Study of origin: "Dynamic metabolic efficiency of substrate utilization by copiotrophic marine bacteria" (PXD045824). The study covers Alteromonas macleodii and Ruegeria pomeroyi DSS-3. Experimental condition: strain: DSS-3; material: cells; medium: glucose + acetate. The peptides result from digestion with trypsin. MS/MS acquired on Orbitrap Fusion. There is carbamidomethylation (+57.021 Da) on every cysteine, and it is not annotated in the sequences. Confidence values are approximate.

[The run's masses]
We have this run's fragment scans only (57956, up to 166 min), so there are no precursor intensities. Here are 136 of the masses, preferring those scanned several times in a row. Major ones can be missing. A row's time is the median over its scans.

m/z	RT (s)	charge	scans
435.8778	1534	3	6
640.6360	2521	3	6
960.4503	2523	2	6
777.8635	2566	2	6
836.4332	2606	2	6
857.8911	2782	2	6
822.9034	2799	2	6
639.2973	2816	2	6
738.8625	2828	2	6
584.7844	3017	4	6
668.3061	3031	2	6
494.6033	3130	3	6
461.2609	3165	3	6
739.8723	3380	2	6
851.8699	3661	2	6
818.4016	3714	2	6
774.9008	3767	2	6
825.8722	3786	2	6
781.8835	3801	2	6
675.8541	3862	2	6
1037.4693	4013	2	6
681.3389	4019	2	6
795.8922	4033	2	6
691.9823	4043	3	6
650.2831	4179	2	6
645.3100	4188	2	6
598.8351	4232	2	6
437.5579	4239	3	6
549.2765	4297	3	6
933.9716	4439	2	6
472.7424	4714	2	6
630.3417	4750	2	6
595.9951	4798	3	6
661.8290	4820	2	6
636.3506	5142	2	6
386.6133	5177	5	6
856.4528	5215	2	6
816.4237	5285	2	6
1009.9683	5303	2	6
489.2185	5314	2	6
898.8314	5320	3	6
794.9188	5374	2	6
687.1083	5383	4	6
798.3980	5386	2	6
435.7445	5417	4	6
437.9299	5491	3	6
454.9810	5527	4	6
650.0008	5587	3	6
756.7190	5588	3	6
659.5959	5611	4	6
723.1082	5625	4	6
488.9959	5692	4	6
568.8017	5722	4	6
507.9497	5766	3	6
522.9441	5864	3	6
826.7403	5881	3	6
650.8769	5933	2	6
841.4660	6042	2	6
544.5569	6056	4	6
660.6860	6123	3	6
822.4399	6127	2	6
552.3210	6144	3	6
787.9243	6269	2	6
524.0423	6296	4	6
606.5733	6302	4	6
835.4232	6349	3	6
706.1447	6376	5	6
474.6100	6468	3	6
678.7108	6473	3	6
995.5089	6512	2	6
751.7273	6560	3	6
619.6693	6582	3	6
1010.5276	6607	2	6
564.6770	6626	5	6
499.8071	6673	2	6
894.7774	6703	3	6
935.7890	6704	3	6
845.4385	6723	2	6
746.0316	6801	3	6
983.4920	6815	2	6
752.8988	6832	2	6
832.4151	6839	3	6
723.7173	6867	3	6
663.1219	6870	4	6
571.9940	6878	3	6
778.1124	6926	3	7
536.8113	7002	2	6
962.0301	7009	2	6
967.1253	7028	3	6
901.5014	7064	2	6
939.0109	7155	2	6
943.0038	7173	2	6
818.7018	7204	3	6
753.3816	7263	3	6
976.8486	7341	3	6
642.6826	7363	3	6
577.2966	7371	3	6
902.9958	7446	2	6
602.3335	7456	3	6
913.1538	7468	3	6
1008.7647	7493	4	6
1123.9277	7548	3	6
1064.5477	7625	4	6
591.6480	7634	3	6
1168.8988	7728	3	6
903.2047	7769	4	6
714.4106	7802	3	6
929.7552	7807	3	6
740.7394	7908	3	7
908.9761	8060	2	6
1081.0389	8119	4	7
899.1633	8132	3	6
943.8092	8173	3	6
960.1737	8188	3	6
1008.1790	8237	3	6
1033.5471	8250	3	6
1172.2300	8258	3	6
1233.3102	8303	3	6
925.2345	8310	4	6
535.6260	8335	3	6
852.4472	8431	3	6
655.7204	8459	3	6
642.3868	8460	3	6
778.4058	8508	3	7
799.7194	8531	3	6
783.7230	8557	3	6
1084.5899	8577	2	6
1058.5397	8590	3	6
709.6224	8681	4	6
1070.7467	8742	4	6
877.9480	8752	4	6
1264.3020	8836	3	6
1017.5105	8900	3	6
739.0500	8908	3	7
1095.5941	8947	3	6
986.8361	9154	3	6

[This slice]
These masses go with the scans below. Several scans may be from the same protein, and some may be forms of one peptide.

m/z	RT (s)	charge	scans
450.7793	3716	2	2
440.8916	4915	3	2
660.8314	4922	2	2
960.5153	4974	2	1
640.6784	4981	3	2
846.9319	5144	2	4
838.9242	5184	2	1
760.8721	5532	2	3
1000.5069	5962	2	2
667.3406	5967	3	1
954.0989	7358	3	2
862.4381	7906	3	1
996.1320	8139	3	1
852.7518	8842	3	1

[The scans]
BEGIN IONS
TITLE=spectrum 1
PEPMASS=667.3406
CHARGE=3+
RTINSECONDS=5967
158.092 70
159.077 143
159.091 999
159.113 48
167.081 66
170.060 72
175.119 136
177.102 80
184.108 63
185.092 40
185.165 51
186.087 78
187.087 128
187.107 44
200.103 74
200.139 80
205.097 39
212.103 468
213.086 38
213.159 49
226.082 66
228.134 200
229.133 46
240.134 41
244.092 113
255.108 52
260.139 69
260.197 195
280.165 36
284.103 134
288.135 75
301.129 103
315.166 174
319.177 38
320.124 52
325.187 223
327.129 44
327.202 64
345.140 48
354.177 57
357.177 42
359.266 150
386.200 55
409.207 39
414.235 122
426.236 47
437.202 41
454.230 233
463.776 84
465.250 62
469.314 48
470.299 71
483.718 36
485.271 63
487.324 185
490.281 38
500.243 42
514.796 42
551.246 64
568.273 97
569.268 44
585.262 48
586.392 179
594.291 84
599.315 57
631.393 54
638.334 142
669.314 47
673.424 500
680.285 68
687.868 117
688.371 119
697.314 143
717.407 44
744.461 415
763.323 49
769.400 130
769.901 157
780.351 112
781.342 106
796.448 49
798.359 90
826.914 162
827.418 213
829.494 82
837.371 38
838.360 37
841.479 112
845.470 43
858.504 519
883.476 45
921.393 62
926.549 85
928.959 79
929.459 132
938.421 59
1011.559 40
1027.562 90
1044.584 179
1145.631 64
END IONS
Sequence: GTPNLENETWNASVQVIK
Est. probability: 99%
Ion assignments: [(159.09, "imm(W)"), (858.50, "y8"), (673.42, "y6"), (744.46, "y7"), (454.23, "PNLE internal"), (325.19, "PNL internal"), (228.13, "a3"), (260.20, "y2"), (487.32, "y4"), (1044.58, "y9"), (586.39, "y5"), (315.17, "SVQ internal"), (359.27, "y3"), (159.08, "b2"), (697.31, "PNLENE internal"), (414.24, "SVQV internal"), (841.48, "y8-NH3"), (568.27, "PNLEN internal"), (1027.56, "y9-NH3"), (594.29, "b6-H2O"), (470.30, "y4-NH3"), (327.20, "VQV internal"), (1145.63, "y10"), (465.25, "b5-H2O"), (938.42, "b9-H2O"), (386.20, "ASVQ internal"), (345.14, "NET internal"), (469.31, "y4-H2O"), (426.24, "TPNL internal"), (327.13, "NET-H2O internal"), (357.18, "NLE internal"), (837.37, "b8-H2O"), (838.36, "b8-NH3")]

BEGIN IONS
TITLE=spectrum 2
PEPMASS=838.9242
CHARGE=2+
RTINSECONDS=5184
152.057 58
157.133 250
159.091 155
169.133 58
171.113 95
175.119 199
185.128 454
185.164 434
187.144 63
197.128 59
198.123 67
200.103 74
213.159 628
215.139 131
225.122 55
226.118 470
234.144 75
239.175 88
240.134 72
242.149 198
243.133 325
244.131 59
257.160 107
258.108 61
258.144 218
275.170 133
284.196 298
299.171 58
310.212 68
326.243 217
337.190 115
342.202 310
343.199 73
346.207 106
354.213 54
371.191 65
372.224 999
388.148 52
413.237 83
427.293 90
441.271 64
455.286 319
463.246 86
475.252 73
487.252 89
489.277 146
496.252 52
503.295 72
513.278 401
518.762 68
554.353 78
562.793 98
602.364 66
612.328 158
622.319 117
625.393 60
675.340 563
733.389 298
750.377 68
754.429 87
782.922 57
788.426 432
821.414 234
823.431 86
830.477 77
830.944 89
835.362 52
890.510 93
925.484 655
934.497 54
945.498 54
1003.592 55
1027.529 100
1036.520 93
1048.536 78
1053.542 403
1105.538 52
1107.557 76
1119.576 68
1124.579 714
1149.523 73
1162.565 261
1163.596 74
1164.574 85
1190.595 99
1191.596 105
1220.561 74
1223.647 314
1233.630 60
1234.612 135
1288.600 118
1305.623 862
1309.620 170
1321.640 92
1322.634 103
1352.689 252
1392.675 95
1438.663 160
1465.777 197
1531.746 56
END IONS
Sequence: RLQDGLASWYDPQK
Est. probability: 99%
Ion assignments: [(372.22, "y3"), (1305.62, "b11"), (513.28, "b4"), (258.14, "y2-NH3"), (242.15, "GLA internal"), (159.09, "imm(W)"), (275.17, "y2"), (1288.60, "b11-NH3"), (257.16, "y2-H2O"), (1191.60, "b10 isotope"), (1027.53, "b9"), (1190.60, "b10"), (487.25, "y4"), (754.43, "b7"), (823.43, "b8-H2O"), (1164.57, "y10"), (1107.56, "y9"), (354.21, "y3-H2O"), (496.25, "b4-NH3")]
Probably co-isolated: ALVASDANIAQFEAQK (2+), giving b2 185.13, b3 284.20, y3 346.21, y4 475.25, y5 622.32, y6 750.38, y7 821.41, y8 934.50, y9 1048.54, y10 1119.58, y11 1234.61, y12 1321.64, y13 1392.68

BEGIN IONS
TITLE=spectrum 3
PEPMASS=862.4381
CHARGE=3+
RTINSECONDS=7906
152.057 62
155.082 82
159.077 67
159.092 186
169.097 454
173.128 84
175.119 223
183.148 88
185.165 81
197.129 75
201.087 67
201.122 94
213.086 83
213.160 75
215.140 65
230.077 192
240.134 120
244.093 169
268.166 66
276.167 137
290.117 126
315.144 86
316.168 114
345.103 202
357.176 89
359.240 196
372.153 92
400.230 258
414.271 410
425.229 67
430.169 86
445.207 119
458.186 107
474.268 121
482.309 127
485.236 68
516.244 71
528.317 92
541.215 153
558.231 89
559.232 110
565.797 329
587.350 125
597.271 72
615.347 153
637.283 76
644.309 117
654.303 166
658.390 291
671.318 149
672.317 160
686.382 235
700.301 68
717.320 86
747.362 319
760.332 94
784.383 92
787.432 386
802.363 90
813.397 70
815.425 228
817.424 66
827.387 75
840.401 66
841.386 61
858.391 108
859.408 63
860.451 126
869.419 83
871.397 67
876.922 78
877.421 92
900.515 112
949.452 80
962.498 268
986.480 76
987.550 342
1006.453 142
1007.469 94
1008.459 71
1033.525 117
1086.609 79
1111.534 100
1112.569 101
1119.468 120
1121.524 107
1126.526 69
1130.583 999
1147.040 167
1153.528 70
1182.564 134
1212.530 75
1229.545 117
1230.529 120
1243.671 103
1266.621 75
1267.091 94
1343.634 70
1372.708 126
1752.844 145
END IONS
Sequence: NDDLTLWQDQIIPAFEASNPGIK
Est. probability: 99%
Ion assignments: [(1130.58, "y11"), (414.27, "y4"), (565.80, "y11++"), (962.50, "y9"), (686.38, "y7"), (815.43, "y8"), (345.10, "b3"), (230.08, "b2"), (159.09, "imm(W)"), (654.30, "b6-H2O"), (672.32, "b6"), (615.35, "y6"), (1752.84, "b15-H2O"), (445.21, "PAFE internal"), (1033.53, "y10"), (1229.55, "b10"), (316.17, "PAF internal"), (559.23, "b5"), (858.39, "b7"), (458.19, "b4"), (1243.67, "y12"), (1112.57, "y11-H2O"), (528.32, "y5"), (372.15, "QDQ internal"), (357.18, "DQI internal"), (558.23, "WQDQ internal"), (430.17, "WQD internal"), (1212.53, "b10-NH3"), (516.24, "PAFEA internal"), (485.24, "QDQI internal"), (268.17, "PGI internal"), (840.40, "b7-H2O"), (841.39, "b7-NH3")]
Probably co-isolated: TGMLDADGNVRDLSAHVPDLSGAAVSIEALDALR (4+), giving b2 159.08, y1 175.12, b3 290.12, y3 359.24, y4 474.27, y5 587.35, y6 658.39, y7 787.43, y8 900.52, y9 987.55, y10 1086.61

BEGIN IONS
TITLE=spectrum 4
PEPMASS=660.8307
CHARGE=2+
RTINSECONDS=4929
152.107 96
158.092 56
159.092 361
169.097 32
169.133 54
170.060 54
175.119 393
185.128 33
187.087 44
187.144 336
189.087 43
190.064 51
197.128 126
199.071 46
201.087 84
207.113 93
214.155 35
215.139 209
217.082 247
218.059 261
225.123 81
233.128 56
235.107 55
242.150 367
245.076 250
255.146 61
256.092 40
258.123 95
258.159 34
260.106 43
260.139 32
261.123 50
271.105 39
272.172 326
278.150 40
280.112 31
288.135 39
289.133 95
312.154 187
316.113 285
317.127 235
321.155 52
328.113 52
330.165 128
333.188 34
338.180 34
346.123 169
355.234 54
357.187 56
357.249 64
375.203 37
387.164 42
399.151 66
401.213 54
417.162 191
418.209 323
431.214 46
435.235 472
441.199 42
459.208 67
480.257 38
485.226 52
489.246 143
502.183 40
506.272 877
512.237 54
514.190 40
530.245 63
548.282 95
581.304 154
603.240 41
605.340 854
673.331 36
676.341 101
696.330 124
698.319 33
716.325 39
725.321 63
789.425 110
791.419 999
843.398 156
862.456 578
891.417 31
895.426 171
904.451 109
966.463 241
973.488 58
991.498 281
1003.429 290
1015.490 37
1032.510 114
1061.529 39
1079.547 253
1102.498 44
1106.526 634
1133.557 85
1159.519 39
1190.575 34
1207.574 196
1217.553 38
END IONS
Sequence: LTDEAWVAPYR
Est. probability: 99%
Ion assignments: [(791.42, "y6"), (506.27, "y4"), (605.34, "y5"), (1106.53, "y9"), (862.46, "y7"), (435.24, "y3"), (175.12, "y1"), (159.09, "imm(W)"), (187.14, "a2"), (418.21, "y3-NH3"), (316.11, "DEA internal"), (991.50, "y8"), (245.08, "DE internal"), (217.08, "TD internal"), (215.14, "b2"), (1207.57, "y10"), (417.16, "TDEA internal"), (312.15, "b3-H2O"), (346.12, "TDE internal"), (489.25, "y4-NH3"), (330.17, "b3"), (197.13, "b2-H2O"), (258.12, "AW internal"), (201.09, "EA internal"), (459.21, "b4"), (530.25, "b5"), (973.49, "y8-H2O"), (233.13, "PY-CO internal"), (158.09, "y1-NH3"), (512.24, "b5-H2O"), (321.16, "y2-NH3"), (328.11, "TDE-H2O internal"), (261.12, "PY internal"), (199.07, "TD-H2O internal"), (431.21, "a4"), (189.09, "TD-CO internal"), (441.20, "b4-H2O"), (387.16, "EAW internal"), (716.33, "b6"), (338.18, "y2"), (698.32, "b6-H2O"), (169.10, "AP internal")]
Probably co-isolated: WTQDLQFEPR (2+), giving y2 272.17, b2 288.14, y3 401.21, y4 548.28, y5 676.34, y6 789.43, y7 904.45, y8 1032.51, y9 1133.56

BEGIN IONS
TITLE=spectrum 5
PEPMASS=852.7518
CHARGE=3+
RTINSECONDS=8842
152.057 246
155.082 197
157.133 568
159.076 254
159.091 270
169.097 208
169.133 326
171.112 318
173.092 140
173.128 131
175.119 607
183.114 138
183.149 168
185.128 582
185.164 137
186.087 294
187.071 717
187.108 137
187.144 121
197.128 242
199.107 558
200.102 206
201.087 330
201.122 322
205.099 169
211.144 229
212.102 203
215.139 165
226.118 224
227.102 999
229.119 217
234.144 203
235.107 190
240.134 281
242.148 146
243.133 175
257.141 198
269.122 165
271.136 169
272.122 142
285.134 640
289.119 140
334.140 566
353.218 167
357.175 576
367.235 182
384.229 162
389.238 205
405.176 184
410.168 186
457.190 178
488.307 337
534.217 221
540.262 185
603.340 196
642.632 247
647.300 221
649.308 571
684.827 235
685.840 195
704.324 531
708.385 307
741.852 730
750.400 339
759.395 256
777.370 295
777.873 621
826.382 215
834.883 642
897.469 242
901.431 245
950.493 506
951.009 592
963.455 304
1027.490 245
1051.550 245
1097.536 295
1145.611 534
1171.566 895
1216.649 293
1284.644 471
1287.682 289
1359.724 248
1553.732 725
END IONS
Sequence: DAFAELGLSVPETEAEFFDVLEK
Est. probability: 99%
Ion assignments: [(1553.73, "y13"), (187.07, "b2"), (334.14, "b3"), (704.32, "b7"), (750.40, "y6"), (488.31, "y4"), (777.37, "y13++"), (159.08, "a2"), (897.47, "y7"), (647.30, "b6"), (534.22, "b5"), (389.24, "y3"), (405.18, "b4")]

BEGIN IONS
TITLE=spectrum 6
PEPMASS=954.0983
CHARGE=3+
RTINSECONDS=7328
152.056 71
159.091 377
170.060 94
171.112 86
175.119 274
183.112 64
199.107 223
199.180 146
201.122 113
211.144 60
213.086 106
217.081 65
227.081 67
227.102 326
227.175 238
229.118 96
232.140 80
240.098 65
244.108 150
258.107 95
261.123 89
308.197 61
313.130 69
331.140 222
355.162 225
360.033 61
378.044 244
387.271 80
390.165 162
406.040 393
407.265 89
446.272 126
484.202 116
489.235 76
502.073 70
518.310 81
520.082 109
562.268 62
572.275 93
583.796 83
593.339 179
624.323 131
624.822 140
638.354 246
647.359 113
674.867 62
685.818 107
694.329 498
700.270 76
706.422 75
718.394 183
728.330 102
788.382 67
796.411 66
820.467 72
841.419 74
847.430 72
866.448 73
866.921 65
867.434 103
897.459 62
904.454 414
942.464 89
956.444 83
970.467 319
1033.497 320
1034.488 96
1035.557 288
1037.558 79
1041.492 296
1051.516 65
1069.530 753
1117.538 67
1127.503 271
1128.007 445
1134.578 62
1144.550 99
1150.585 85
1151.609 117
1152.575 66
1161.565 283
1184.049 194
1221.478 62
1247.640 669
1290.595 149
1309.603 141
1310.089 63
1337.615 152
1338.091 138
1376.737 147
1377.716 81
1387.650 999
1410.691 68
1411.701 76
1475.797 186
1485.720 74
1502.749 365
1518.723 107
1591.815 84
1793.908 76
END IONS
Sequence: WGSYLGDGYEAQTYPDSQNLFTLGR plus a sodium ion in place of a proton (+21.982 Da), site not determined
Est. probability: 90%
Ion assignments: [(1247.64, "y11"), (1128.01, "y20++ isotope"), (159.09, "imm(W)"), (1035.56, "y9"), (175.12, "y1"), (1127.50, "y20++"), (331.14, "b3"), (1184.05, "y21++"), (593.34, "y5"), (1337.62, "y24++"), (244.11, "b2"), (624.82, "y11++ isotope"), (624.32, "y11++"), (446.27, "y4"), (1150.59, "y10"), (232.14, "y2"), (1411.70, "y12 isotope"), (706.42, "y6"), (820.47, "y7"), (313.13, "b3-H2O"), (1410.69, "y12"), (1221.48, "b11")]

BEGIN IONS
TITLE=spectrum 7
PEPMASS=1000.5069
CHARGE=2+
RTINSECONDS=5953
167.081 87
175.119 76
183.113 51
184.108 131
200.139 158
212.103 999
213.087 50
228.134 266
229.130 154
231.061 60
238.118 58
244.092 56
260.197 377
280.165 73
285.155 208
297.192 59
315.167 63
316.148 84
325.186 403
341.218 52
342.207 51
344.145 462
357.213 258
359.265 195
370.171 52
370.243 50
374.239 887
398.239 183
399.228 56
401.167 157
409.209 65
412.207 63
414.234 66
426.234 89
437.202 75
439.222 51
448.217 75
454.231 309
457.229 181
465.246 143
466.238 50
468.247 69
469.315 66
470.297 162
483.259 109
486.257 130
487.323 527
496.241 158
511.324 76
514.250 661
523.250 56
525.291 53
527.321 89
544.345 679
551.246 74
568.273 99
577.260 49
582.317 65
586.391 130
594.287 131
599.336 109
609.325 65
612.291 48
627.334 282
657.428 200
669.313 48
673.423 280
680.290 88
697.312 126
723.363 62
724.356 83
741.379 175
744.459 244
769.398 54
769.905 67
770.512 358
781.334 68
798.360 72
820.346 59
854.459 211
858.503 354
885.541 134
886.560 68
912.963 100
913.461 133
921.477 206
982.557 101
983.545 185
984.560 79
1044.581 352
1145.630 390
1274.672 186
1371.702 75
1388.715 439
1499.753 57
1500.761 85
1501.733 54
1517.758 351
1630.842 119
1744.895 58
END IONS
The same neutral mass as scan 1, at another charge and at about the same time. Recurring here: that scan's y3, y4, y5, y6, y7, y8, y9 and y10.
Sequence: GTPNLENETWNASVQVIK
Est. probability: 99%
Ion assignments: [(487.32, "y4"), (1388.72, "y12"), (325.19, "PNL internal"), (1145.63, "y10"), (260.20, "y2"), (858.50, "y8"), (1044.58, "y9"), (1517.76, "y13"), (454.23, "PNLE internal"), (673.42, "y6"), (228.13, "a3"), (744.46, "y7"), (921.48, "y16++"), (359.27, "y3"), (1274.67, "y11"), (470.30, "y4-NH3"), (465.25, "b5-H2O"), (913.46, "y16-NH3++ isotope"), (594.29, "b6-H2O"), (586.39, "y5"), (697.31, "PNLENE internal"), (1630.84, "y14"), (483.26, "b5"), (912.96, "y16-NH3++"), (568.27, "PNLEN internal"), (426.23, "TPNL internal"), (1500.76, "y13-H2O isotope"), (414.23, "SVQV internal"), (469.32, "y4-H2O"), (315.17, "SVQ internal"), (238.12, "b3-H2O"), (1744.90, "y15"), (1499.75, "y13-H2O"), (341.22, "QVI internal"), (370.17, "b4")]

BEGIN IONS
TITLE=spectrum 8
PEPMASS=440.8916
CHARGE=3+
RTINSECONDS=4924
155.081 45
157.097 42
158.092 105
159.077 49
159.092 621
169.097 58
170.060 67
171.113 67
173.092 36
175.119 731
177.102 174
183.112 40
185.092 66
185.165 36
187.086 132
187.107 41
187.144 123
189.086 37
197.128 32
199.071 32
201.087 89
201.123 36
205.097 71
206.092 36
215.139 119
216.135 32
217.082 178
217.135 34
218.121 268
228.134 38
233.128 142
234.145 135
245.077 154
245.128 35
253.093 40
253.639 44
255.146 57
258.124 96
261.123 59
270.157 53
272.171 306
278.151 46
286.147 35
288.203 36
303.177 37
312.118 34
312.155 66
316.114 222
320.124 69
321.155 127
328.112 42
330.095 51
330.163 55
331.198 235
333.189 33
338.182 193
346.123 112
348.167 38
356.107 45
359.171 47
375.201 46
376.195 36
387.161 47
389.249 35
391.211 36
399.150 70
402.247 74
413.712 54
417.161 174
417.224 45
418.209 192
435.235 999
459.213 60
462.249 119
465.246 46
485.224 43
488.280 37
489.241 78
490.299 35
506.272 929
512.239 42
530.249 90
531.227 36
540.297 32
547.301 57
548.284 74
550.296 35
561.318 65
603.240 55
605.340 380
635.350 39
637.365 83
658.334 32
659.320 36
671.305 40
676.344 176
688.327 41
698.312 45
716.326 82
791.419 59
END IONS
The same neutral mass as scan 4, in a different charge state and at about the same time. Recurring here: scan 4's b5, b6, y1, y2, y3, y4, y5 and y6.
Sequence: LTDEAWVAPYR
Est. probability: 99%
Ion assignments: [(435.24, "y3"), (506.27, "y4"), (175.12, "y1"), (159.09, "imm(W)"), (605.34, "y5"), (218.12, "y3++"), (316.11, "DEA internal"), (338.18, "y2"), (418.21, "y3-NH3"), (217.08, "TD internal"), (417.16, "TDEA internal"), (245.08, "DE internal"), (233.13, "PY-CO internal"), (321.16, "y2-NH3"), (187.14, "a2"), (215.14, "b2"), (346.12, "TDE internal"), (158.09, "y1-NH3"), (258.12, "AW internal"), (530.25, "b5"), (201.09, "EA internal"), (716.33, "b6"), (489.24, "y4-NH3"), (171.11, "VA internal"), (312.16, "b3-H2O"), (459.21, "b4"), (791.42, "y6"), (261.12, "PY internal"), (169.10, "AP internal"), (330.16, "b3"), (417.22, "y3-H2O"), (698.31, "b6-H2O"), (253.64, "y4++"), (328.11, "TDE-H2O internal"), (512.24, "b5-H2O"), (688.33, "a6"), (303.18, "y5++"), (189.09, "TD-CO internal"), (173.09, "EA-CO internal"), (245.13, "y4-NH3++"), (197.13, "b2-H2O"), (199.07, "TD-H2O internal")]

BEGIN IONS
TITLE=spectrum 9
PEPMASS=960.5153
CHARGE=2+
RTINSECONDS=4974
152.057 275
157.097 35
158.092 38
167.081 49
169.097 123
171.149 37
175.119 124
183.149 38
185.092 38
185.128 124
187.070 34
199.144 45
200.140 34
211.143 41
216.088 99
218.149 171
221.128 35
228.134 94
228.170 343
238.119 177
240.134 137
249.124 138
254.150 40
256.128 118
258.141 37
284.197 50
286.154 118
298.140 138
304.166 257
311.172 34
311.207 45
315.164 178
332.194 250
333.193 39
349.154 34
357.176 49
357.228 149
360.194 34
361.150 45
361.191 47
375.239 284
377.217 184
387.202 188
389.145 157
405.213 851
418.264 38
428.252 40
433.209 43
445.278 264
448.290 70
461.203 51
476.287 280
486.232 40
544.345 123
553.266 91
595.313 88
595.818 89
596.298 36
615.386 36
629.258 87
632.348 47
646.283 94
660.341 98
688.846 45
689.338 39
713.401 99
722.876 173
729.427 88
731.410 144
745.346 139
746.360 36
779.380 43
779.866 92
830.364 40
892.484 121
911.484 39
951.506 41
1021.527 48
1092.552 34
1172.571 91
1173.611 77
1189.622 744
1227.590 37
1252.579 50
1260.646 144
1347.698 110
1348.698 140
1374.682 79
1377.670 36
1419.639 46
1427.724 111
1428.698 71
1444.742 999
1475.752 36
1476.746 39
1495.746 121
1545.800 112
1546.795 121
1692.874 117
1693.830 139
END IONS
Sequence: VKFTPSAPAEYNAVLNAK
Est. probability: 99%
Ion assignments: [(1444.74, "y14"), (1189.62, "y11"), (228.17, "b2"), (375.24, "b3"), (476.29, "b4"), (445.28, "y4"), (332.19, "y3"), (377.22, "KFT internal"), (315.16, "y3-NH3"), (238.12, "PSA-H2O internal"), (722.88, "y14++"), (218.15, "y2"), (357.23, "b3-H2O"), (731.41, "b7"), (1260.65, "y12"), (1348.70, "y13 isotope"), (298.14, "PAE internal"), (249.12, "FT internal"), (240.13, "APA internal"), (169.10, "AP internal"), (544.35, "y5"), (892.48, "y8"), (1546.80, "y15 isotope"), (256.13, "PSA internal"), (1692.87, "y16"), (1545.80, "y15"), (1427.72, "y14-NH3"), (1347.70, "y13"), (713.40, "b7-H2O"), (228.13, "LN internal"), (646.28, "PAEYNA internal"), (595.82, "y11++ isotope"), (595.31, "y11++"), (729.43, "y7"), (1173.61, "b11-H2O"), (448.29, "a4"), (461.20, "PAEY internal"), (284.20, "AVL internal"), (167.08, "PS-H2O internal"), (357.18, "TPSA internal"), (1021.53, "y9"), (688.85, "b13++"), (433.21, "FTPS internal"), (951.51, "precursor-H2O++"), (211.14, "b2-NH3"), (428.25, "y4-NH3"), (1476.75, "b14 isotope"), (185.09, "PS internal"), (1475.75, "b14"), (596.30, "b11++"), (615.39, "y6"), (157.10, "PS-CO internal"), (221.13, "FT-CO internal"), (1092.55, "y10"), (200.14, "y2-H2O")]

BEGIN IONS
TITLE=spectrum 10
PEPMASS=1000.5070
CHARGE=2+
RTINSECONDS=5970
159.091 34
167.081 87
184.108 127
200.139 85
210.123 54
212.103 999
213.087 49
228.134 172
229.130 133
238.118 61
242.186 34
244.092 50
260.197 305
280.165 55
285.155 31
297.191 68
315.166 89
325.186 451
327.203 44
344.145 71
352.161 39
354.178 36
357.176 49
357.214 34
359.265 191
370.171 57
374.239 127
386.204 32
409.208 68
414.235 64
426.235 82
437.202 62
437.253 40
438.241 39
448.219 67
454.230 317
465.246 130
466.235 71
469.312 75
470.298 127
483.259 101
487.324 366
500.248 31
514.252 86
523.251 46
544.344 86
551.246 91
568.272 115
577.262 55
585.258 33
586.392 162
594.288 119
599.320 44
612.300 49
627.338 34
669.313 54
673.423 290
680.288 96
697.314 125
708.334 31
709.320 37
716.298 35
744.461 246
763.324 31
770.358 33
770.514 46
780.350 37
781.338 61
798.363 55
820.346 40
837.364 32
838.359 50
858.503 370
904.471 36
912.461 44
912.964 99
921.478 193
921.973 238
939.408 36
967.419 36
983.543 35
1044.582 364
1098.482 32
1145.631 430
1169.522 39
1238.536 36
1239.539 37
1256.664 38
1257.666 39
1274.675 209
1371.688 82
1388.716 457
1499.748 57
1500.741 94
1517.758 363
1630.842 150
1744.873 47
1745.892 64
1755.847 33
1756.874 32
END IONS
Same precursor as scan 7 and at about the same time. Shared peaks include scan 7's y9, y10, y11, y12, y13, y14, y15 and y16++.
Sequence: GTPNLENETWNASVQVIK
Est. probability: 99%
Ion assignments: [(212.10, "PN internal"), (1388.72, "y12"), (325.19, "PNL internal"), (1145.63, "y10"), (858.50, "y8"), (487.32, "y4"), (1044.58, "y9"), (1517.76, "y13"), (454.23, "PNLE internal"), (260.20, "y2"), (673.42, "y6"), (744.46, "y7"), (921.97, "y16++ isotope"), (1274.68, "y11"), (921.48, "y16++"), (359.27, "y3"), (228.13, "a3"), (586.39, "y5"), (1630.84, "y14"), (465.25, "b5-H2O"), (470.30, "y4-NH3"), (184.11, "PN-CO internal"), (697.31, "PNLENE internal"), (594.29, "b6-H2O"), (568.27, "PNLEN internal"), (483.26, "b5"), (912.96, "y16-NH3++"), (1500.74, "y13-NH3"), (315.17, "SVQ internal"), (1371.69, "y12-NH3"), (426.24, "TPNL internal"), (469.31, "y4-H2O"), (414.24, "SVQV internal"), (1745.89, "y15 isotope"), (238.12, "b3-H2O"), (1499.75, "y13-H2O"), (370.17, "b4"), (244.09, "EN internal"), (838.36, "b8-NH3"), (612.30, "b6"), (357.18, "NLE internal"), (1744.87, "y15"), (912.46, "y16-H2O++"), (327.20, "VQV internal"), (352.16, "b4-H2O"), (1257.67, "y11-H2O isotope"), (1256.66, "y11-H2O"), (1239.54, "b11-H2O isotope"), (709.32, "b7-NH3"), (939.41, "b9-NH3"), (1238.54, "b11-H2O"), (159.09, "imm(W)"), (242.19, "y2-H2O"), (386.20, "ASVQ internal"), (708.33, "b7-H2O")]

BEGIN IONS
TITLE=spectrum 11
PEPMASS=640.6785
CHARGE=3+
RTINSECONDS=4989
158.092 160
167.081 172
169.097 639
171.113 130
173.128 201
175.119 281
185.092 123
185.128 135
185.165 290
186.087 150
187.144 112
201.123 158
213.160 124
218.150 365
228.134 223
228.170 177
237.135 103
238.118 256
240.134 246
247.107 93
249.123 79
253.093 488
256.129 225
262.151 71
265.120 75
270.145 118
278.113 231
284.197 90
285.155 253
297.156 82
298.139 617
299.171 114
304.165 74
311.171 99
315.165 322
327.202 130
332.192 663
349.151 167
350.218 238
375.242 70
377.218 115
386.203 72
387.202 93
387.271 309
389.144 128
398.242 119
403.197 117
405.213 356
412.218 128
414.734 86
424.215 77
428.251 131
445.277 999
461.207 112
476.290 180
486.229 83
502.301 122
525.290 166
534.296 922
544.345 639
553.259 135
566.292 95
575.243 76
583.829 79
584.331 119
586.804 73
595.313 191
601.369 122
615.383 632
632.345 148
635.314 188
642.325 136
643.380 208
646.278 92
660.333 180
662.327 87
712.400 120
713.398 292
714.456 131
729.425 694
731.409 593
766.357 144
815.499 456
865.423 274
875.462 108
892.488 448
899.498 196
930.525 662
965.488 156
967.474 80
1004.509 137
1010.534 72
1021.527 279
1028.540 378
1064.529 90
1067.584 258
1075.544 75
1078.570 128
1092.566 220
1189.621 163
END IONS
The same neutral mass as scan 9, at another charge and at about the same time. The peaks in common include scan 9's y5, y6, y7, y8, y9, y10, y11 and y11++.
Sequence: VKFTPSAPAEYNAVLNAK
Est. probability: 99%
Ion assignments: [(445.28, "y4"), (729.43, "y7"), (332.19, "y3"), (544.35, "y5"), (615.38, "y6"), (298.14, "PAE internal"), (731.41, "b7"), (892.49, "y8"), (1028.54, "b10"), (218.15, "y2"), (315.17, "y3-NH3"), (713.40, "b7-H2O"), (1021.53, "y9"), (238.12, "PSA-H2O internal"), (285.16, "NAV internal"), (240.13, "APA internal"), (256.13, "PSA internal"), (1092.57, "y10"), (899.50, "b9"), (595.31, "y11++"), (476.29, "b4"), (228.17, "b2"), (349.15, "YNA internal"), (1189.62, "y11"), (201.12, "y2-NH3"), (1004.51, "y9-NH3"), (553.26, "PSAPAE internal"), (428.25, "y4-NH3"), (327.20, "VLN internal"), (712.40, "y7-NH3"), (398.24, "NAVL internal"), (377.22, "KFT internal"), (299.17, "LNA internal"), (875.46, "y8-NH3"), (646.28, "PAEYNA internal"), (284.20, "AVL internal"), (414.73, "b8++"), (575.24, "PAEYN internal"), (1075.54, "y10-NH3"), (586.80, "y11-NH3++"), (1010.53, "b10-H2O"), (375.24, "b3")]

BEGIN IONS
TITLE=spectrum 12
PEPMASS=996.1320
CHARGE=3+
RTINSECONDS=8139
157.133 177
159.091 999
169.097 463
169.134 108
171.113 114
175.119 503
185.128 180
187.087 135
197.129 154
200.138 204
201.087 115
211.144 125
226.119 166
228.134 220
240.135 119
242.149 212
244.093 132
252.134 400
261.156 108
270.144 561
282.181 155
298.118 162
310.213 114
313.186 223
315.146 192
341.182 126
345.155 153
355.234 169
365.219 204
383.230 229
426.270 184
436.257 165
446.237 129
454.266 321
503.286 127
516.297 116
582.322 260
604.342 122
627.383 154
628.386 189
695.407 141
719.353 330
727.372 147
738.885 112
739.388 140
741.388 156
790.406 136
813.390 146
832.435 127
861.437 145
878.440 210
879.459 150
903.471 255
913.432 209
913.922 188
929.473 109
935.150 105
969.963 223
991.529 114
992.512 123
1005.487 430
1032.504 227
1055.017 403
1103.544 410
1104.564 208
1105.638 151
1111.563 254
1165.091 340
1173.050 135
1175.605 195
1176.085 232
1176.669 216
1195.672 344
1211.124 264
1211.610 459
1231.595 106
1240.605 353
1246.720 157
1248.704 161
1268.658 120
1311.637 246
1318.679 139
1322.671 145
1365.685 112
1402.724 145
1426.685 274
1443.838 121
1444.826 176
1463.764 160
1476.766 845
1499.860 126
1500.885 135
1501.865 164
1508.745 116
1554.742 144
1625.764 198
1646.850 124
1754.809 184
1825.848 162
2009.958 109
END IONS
Sequence: SAWQTDDGAATFCVPMASVIHGFIYNK
Est. probability: 90%
Ion assignments: [(159.09, "imm(W)"), (1476.77, "y13"), (1055.02, "y19-NH3++"), (878.44, "y7"), (741.39, "y6"), (345.16, "b3"), (861.44, "y7-NH3"), (739.39, "y13++ isotope"), (992.51, "y17++"), (991.53, "y8"), (738.89, "y13++"), (261.16, "y2")]
Probably co-isolated: IAPATLAQLVALAEAQDAHAEALCLGVDR (3+), giving y1 175.12, b2 185.13, b3 282.18, y4 446.24, b5 454.27, y6 719.35, y7 832.44, y8 903.47, y10 1103.54, y11 1240.61, y12 1311.64, y15 1625.76, y16 1754.81, y17 1825.85, y19 2009.96

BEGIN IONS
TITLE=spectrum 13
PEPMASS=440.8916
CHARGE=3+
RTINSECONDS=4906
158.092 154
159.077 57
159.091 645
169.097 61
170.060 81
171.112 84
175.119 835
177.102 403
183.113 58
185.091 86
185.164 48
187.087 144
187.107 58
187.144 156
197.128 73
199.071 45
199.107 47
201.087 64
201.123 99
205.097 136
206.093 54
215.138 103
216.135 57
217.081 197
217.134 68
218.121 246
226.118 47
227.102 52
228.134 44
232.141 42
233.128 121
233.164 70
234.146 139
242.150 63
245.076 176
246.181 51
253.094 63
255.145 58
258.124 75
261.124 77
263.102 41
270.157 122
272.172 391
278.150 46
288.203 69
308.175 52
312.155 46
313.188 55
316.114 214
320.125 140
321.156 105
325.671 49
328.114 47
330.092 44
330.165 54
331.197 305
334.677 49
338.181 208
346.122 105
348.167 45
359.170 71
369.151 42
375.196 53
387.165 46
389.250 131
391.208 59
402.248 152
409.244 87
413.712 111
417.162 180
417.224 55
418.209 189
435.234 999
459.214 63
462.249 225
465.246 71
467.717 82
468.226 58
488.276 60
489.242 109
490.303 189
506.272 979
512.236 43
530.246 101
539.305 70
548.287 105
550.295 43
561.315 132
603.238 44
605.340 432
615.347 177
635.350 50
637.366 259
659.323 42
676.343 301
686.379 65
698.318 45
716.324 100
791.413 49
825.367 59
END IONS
The same precursor as scan 8 and at about the same time. Recurring here: scan 8's b6, y1, y2, y3, y3++, y4, y5 and y6.
Sequence: LTDEAWVAPYR
Est. probability: 99%
Ion assignments: [(435.23, "y3"), (506.27, "y4"), (175.12, "y1"), (159.09, "imm(W)"), (605.34, "y5"), (218.12, "y3++"), (316.11, "DEA internal"), (338.18, "y2"), (217.08, "TD internal"), (418.21, "y3-NH3"), (417.16, "TDEA internal"), (245.08, "DE internal"), (187.14, "a2"), (158.09, "y1-NH3"), (233.13, "PY-CO internal"), (489.24, "y4-NH3"), (321.16, "y2-NH3"), (346.12, "TDE internal"), (215.14, "b2"), (530.25, "b5"), (716.32, "b6"), (171.11, "VA internal"), (261.12, "PY internal"), (258.12, "AW internal"), (197.13, "b2-H2O"), (201.09, "EA internal"), (169.10, "AP internal"), (417.22, "y3-H2O"), (330.17, "b3"), (791.41, "y6"), (328.11, "TDE-H2O internal"), (312.16, "b3-H2O"), (387.17, "EAW internal"), (698.32, "b6-H2O"), (199.07, "TD-H2O internal"), (512.24, "b5-H2O")]

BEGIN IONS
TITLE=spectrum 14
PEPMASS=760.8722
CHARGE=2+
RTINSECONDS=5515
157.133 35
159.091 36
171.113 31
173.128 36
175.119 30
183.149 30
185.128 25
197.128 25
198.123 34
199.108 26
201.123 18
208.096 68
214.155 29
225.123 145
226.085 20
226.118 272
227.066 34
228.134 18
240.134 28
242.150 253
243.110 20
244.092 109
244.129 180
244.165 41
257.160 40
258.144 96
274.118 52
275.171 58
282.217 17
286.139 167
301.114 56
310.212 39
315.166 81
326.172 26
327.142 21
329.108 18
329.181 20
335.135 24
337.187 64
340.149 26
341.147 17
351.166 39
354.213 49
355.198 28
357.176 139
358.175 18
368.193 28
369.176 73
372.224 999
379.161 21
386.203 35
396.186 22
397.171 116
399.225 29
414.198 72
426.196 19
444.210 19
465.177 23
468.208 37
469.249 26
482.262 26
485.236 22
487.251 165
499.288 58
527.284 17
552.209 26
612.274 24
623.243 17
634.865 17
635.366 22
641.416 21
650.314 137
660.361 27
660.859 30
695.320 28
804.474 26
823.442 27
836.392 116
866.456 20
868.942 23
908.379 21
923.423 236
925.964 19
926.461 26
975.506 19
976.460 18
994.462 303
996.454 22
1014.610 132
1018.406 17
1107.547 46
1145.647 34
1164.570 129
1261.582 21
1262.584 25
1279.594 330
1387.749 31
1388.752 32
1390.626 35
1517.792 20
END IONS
Against scan 2, this peptide measures about 156.10 Da lighter. Recurring here: that scan's y2, y3, y4, y9 and y10. Shifted by that mass: scan 2's b4 to 357.18 (b3 here).
Sequence: LQDGLASWYDPQK
Est. probability: 99%
Ion assignments: [(372.22, "y3"), (1279.59, "y11"), (994.46, "y8"), (226.12, "PQ internal"), (242.15, "b2"), (923.42, "y7"), (286.14, "DGL internal"), (487.25, "y4"), (225.12, "b2-NH3"), (357.18, "b3"), (650.31, "y5"), (1164.57, "y10"), (836.39, "y6"), (397.17, "b4-NH3"), (244.09, "QD internal"), (258.14, "y2-NH3"), (414.20, "b4"), (499.29, "a5"), (275.17, "y2"), (301.11, "QDG internal"), (274.12, "SW internal"), (354.21, "y3-H2O"), (1107.55, "y9"), (257.16, "y2-H2O"), (159.09, "imm(W)"), (386.20, "a4"), (1390.63, "y12-NH3"), (157.13, "LA-CO internal"), (198.12, "PQ-CO internal"), (171.11, "GL internal"), (214.16, "a2"), (355.20, "y3-NH3"), (695.32, "y12-H2O++"), (340.15, "b3-NH3"), (552.21, "SWYD internal"), (185.13, "LA internal"), (1262.58, "y11-H2O isotope"), (465.18, "WYD internal"), (396.19, "b4-H2O"), (1261.58, "y11-H2O"), (329.18, "a3"), (976.46, "y8-H2O"), (527.28, "b5"), (341.15, "DPQ internal")]
Probably co-isolated: SGVAINGYEGGQMPLYQRLPK (3+), giving b3 244.13, y2 244.17, b4 315.17, y6 804.47, y8 1014.61, y9 1145.65, y12 1387.75

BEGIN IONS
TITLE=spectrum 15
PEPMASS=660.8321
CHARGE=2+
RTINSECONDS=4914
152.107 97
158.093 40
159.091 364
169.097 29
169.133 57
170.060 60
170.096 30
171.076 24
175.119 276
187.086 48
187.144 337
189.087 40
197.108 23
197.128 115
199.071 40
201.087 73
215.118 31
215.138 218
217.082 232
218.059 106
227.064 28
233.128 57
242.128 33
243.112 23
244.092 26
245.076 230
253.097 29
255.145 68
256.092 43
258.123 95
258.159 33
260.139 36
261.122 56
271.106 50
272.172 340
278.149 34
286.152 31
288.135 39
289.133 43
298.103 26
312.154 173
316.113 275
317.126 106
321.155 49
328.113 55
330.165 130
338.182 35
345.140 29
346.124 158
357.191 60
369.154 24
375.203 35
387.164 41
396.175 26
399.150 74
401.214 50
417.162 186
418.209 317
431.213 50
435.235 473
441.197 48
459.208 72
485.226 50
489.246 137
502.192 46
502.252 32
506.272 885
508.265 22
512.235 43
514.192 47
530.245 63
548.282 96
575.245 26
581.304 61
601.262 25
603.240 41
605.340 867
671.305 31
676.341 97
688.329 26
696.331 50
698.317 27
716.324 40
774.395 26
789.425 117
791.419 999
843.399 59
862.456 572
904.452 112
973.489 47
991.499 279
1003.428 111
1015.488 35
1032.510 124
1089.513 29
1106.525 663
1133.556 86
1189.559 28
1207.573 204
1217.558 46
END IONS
Same precursor as scan 4 and at about the same time. Recurring here: scan 4's y3, y4, y5, y6, y7, y8, y9 and y10.
Sequence: LTDEAWVAPYR
Est. probability: 99%
Ion assignments: [(791.42, "y6"), (506.27, "y4"), (605.34, "y5"), (1106.53, "y9"), (862.46, "y7"), (435.24, "y3"), (159.09, "imm(W)"), (187.14, "a2"), (418.21, "y3-NH3"), (991.50, "y8"), (175.12, "y1"), (316.11, "DEA internal"), (217.08, "TD internal"), (245.08, "DE internal"), (215.14, "b2"), (1207.57, "y10"), (417.16, "TDEA internal"), (312.15, "b3-H2O"), (346.12, "TDE internal"), (489.25, "y4-NH3"), (330.17, "b3"), (197.13, "b2-H2O"), (258.12, "AW internal"), (201.09, "EA internal"), (459.21, "b4"), (530.25, "b5"), (357.19, "AWV internal"), (233.13, "PY-CO internal"), (261.12, "PY internal"), (328.11, "TDE-H2O internal"), (431.21, "a4"), (321.16, "y2-NH3"), (441.20, "b4-H2O"), (973.49, "y8-H2O"), (502.19, "DEAW internal"), (512.24, "b5-H2O"), (387.16, "EAW internal"), (199.07, "TD-H2O internal"), (716.32, "b6"), (189.09, "TD-CO internal"), (158.09, "y1-NH3"), (338.18, "y2"), (258.16, "WV-CO internal"), (502.25, "a5"), (286.15, "WV internal"), (169.10, "AP internal"), (227.06, "DE-H2O internal"), (1189.56, "y10-H2O"), (698.32, "b6-H2O"), (688.33, "a6"), (774.40, "y6-NH3"), (298.10, "DEA-H2O internal"), (369.15, "EAW-H2O internal")]
Probably co-isolated: WTQDLQFEPR (2+), giving y2 272.17, b2 288.14, y3 401.21, y4 548.28, y5 676.34, y6 789.43, y7 904.45, y8 1032.51, y9 1133.56

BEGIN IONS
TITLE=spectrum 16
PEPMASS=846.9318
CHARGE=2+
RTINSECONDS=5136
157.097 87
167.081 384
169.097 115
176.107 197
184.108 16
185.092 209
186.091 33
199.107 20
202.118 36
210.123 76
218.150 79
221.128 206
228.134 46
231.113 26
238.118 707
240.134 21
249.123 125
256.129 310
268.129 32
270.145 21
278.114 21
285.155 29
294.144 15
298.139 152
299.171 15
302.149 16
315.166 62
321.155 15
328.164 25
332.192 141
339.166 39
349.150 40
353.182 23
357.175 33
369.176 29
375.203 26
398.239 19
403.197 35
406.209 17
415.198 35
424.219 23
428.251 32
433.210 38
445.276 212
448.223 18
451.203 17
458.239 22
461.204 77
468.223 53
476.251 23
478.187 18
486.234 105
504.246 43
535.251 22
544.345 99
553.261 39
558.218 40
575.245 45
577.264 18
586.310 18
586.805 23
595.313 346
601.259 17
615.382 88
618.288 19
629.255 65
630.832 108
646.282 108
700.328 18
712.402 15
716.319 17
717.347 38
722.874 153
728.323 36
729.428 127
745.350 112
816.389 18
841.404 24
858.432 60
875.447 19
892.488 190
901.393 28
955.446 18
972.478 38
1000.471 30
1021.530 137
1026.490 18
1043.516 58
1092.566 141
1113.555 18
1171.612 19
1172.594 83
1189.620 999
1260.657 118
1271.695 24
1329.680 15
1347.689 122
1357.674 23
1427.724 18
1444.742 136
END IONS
Compared with scan 11, the neutral mass is about 227.16 Da lighter. Recurring here: scan 11's y5, y6, y7, y8, y9, y10, y11 and y11++. Moved by the same mass: scan 11's b4 to 249.12 (b2 here), b7 to 504.25 (b5 here).
Sequence: FTPSAPAEYNAVLNAK
Est. probability: 99%
Ion assignments: [(1189.62, "y11"), (238.12, "PSA-H2O internal"), (167.08, "PS-H2O internal"), (595.31, "y11++"), (256.13, "PSA internal"), (445.28, "y4"), (185.09, "PS internal"), (221.13, "a2"), (892.49, "y8"), (722.87, "y14++"), (298.14, "PAE internal"), (1092.57, "y10"), (332.19, "y3"), (1021.53, "y9"), (1444.74, "y14"), (729.43, "y7"), (249.12, "b2"), (1347.69, "y13"), (1260.66, "y12"), (169.10, "AP internal"), (630.83, "y12++"), (646.28, "PAEYNA internal"), (486.23, "b5-H2O"), (544.35, "y5"), (615.38, "y6"), (157.10, "PS-CO internal"), (1172.59, "y11-NH3"), (218.15, "y2"), (461.20, "PAEY internal"), (315.17, "y3-NH3"), (228.13, "LN internal"), (575.25, "PAEYN internal"), (504.25, "b5"), (349.15, "YNA internal"), (553.26, "PSAPAE internal"), (433.21, "b4"), (415.20, "b4-H2O"), (357.18, "TPSA internal"), (428.25, "y4-NH3"), (369.18, "APAE internal"), (285.16, "NAV internal"), (231.11, "b2-H2O"), (328.16, "b3-H2O"), (476.25, "a5"), (424.22, "PSAPA internal"), (586.81, "y11-NH3++"), (353.18, "PSAP internal"), (278.11, "YN internal"), (240.13, "APA internal"), (199.11, "TP internal"), (1171.61, "y11-H2O"), (398.24, "NAVL internal"), (586.31, "y11-H2O++"), (1427.72, "y14-NH3"), (299.17, "LNA internal"), (1329.68, "y13-H2O"), (712.40, "y7-NH3")]

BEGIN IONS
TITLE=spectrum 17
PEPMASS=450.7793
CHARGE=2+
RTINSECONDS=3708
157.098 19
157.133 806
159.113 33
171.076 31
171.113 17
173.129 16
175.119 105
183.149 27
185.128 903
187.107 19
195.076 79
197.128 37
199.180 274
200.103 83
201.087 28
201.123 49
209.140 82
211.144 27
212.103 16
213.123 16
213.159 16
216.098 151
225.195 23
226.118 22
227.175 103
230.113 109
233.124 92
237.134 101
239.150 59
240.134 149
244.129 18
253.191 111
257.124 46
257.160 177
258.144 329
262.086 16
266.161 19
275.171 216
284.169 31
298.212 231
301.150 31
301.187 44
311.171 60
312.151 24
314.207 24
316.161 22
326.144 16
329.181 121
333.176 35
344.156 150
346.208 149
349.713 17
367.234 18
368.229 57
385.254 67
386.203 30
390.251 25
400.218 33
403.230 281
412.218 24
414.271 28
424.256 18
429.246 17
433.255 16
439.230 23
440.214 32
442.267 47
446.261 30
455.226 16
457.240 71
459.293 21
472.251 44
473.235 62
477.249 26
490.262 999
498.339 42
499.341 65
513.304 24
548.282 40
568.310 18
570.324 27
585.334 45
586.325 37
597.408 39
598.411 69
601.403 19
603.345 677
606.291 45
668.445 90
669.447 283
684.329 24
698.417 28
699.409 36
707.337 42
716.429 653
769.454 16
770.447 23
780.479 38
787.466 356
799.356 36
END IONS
Sequence: LALLSGAQK
Est. probability: 99%
Ion assignments: [(490.26, "y5"), (185.13, "b2"), (157.13, "a2"), (603.35, "y6"), (716.43, "y7"), (787.47, "y8"), (258.14, "y2-NH3"), (403.23, "y4"), (199.18, "LL-CO internal"), (298.21, "b3"), (275.17, "y2"), (257.16, "y2-H2O"), (216.10, "SGA internal"), (344.16, "SGAQ internal"), (346.21, "y3"), (329.18, "y3-NH3"), (227.18, "LL internal"), (200.10, "AQ internal"), (473.24, "y5-NH3"), (201.12, "LS internal"), (442.27, "precursor-NH3++"), (257.12, "GAQ internal"), (585.33, "y6-H2O"), (472.25, "y5-H2O"), (586.33, "y6-NH3"), (699.41, "y7-NH3"), (386.20, "y4-NH3"), (698.42, "y7-H2O"), (314.21, "LLS internal"), (770.45, "y8-NH3"), (349.71, "y7-H2O++"), (769.45, "y8-H2O"), (173.13, "LS-CO internal")]
Probably co-isolated: TQAVLPLR (2+), giving y1 175.12, b2 230.11, b3 301.15, y3 385.25, b4 400.22, y4 498.34, b5 513.30, y5 597.41, y6 668.45

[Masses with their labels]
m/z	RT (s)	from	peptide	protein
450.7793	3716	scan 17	LALLSGAQK	Probable sugar-binding periplasmic protein (Q5LSC9)
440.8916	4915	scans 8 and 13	LTDEAWVAPYR	Probable sugar-binding periplasmic protein (Q5LSC9)
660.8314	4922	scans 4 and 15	LTDEAWVAPYR	Probable sugar-binding periplasmic protein (Q5LSC9)
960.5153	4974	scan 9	VKFTPSAPAEYNAVLNAK	Probable sugar-binding periplasmic protein (Q5LSC9)
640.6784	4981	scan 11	VKFTPSAPAEYNAVLNAK	Probable sugar-binding periplasmic protein (Q5LSC9)
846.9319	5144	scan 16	FTPSAPAEYNAVLNAK	Probable sugar-binding periplasmic protein (Q5LSC9)
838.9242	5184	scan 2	RLQDGLASWYDPQK	Probable sugar-binding periplasmic protein (Q5LSC9)
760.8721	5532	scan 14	LQDGLASWYDPQK	Probable sugar-binding periplasmic protein (Q5LSC9)
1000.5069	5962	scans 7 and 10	GTPNLENETWNASVQVIK	Probable sugar-binding periplasmic protein (Q5LSC9)
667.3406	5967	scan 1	GTPNLENETWNASVQVIK	Probable sugar-binding periplasmic protein (Q5LSC9)
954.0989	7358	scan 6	WGSYLGDGYEAQTYPDSQNLFTLGR with a sodium ion in place of a proton (+21.982 Da); the site is not settled	Probable sugar-binding periplasmic protein (Q5LSC9)
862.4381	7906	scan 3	NDDLTLWQDQIIPAFEASNPGIK	Probable sugar-binding periplasmic protein (Q5LSC9)
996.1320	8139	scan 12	SAWQTDDGAATFCVPMASVIHGFIYNK	Probable sugar-binding periplasmic protein (Q5LSC9)
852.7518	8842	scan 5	DAFAELGLSVPETEAEFFDVLEK	Probable sugar-binding periplasmic protein (Q5LSC9)

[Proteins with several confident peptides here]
- Scans 1, 2, 3, 4, 5, 6, 7, 8, 9, 10, 11, 12, 13, 14, 15, 16 and 17: 11 peptides of Probable sugar-binding periplasmic protein (SPO1839, Q5LSC9). These scans cover residues 33-73, 118-167, 207-226, 231-255, 375-392 and 403-416 of its 416 residues.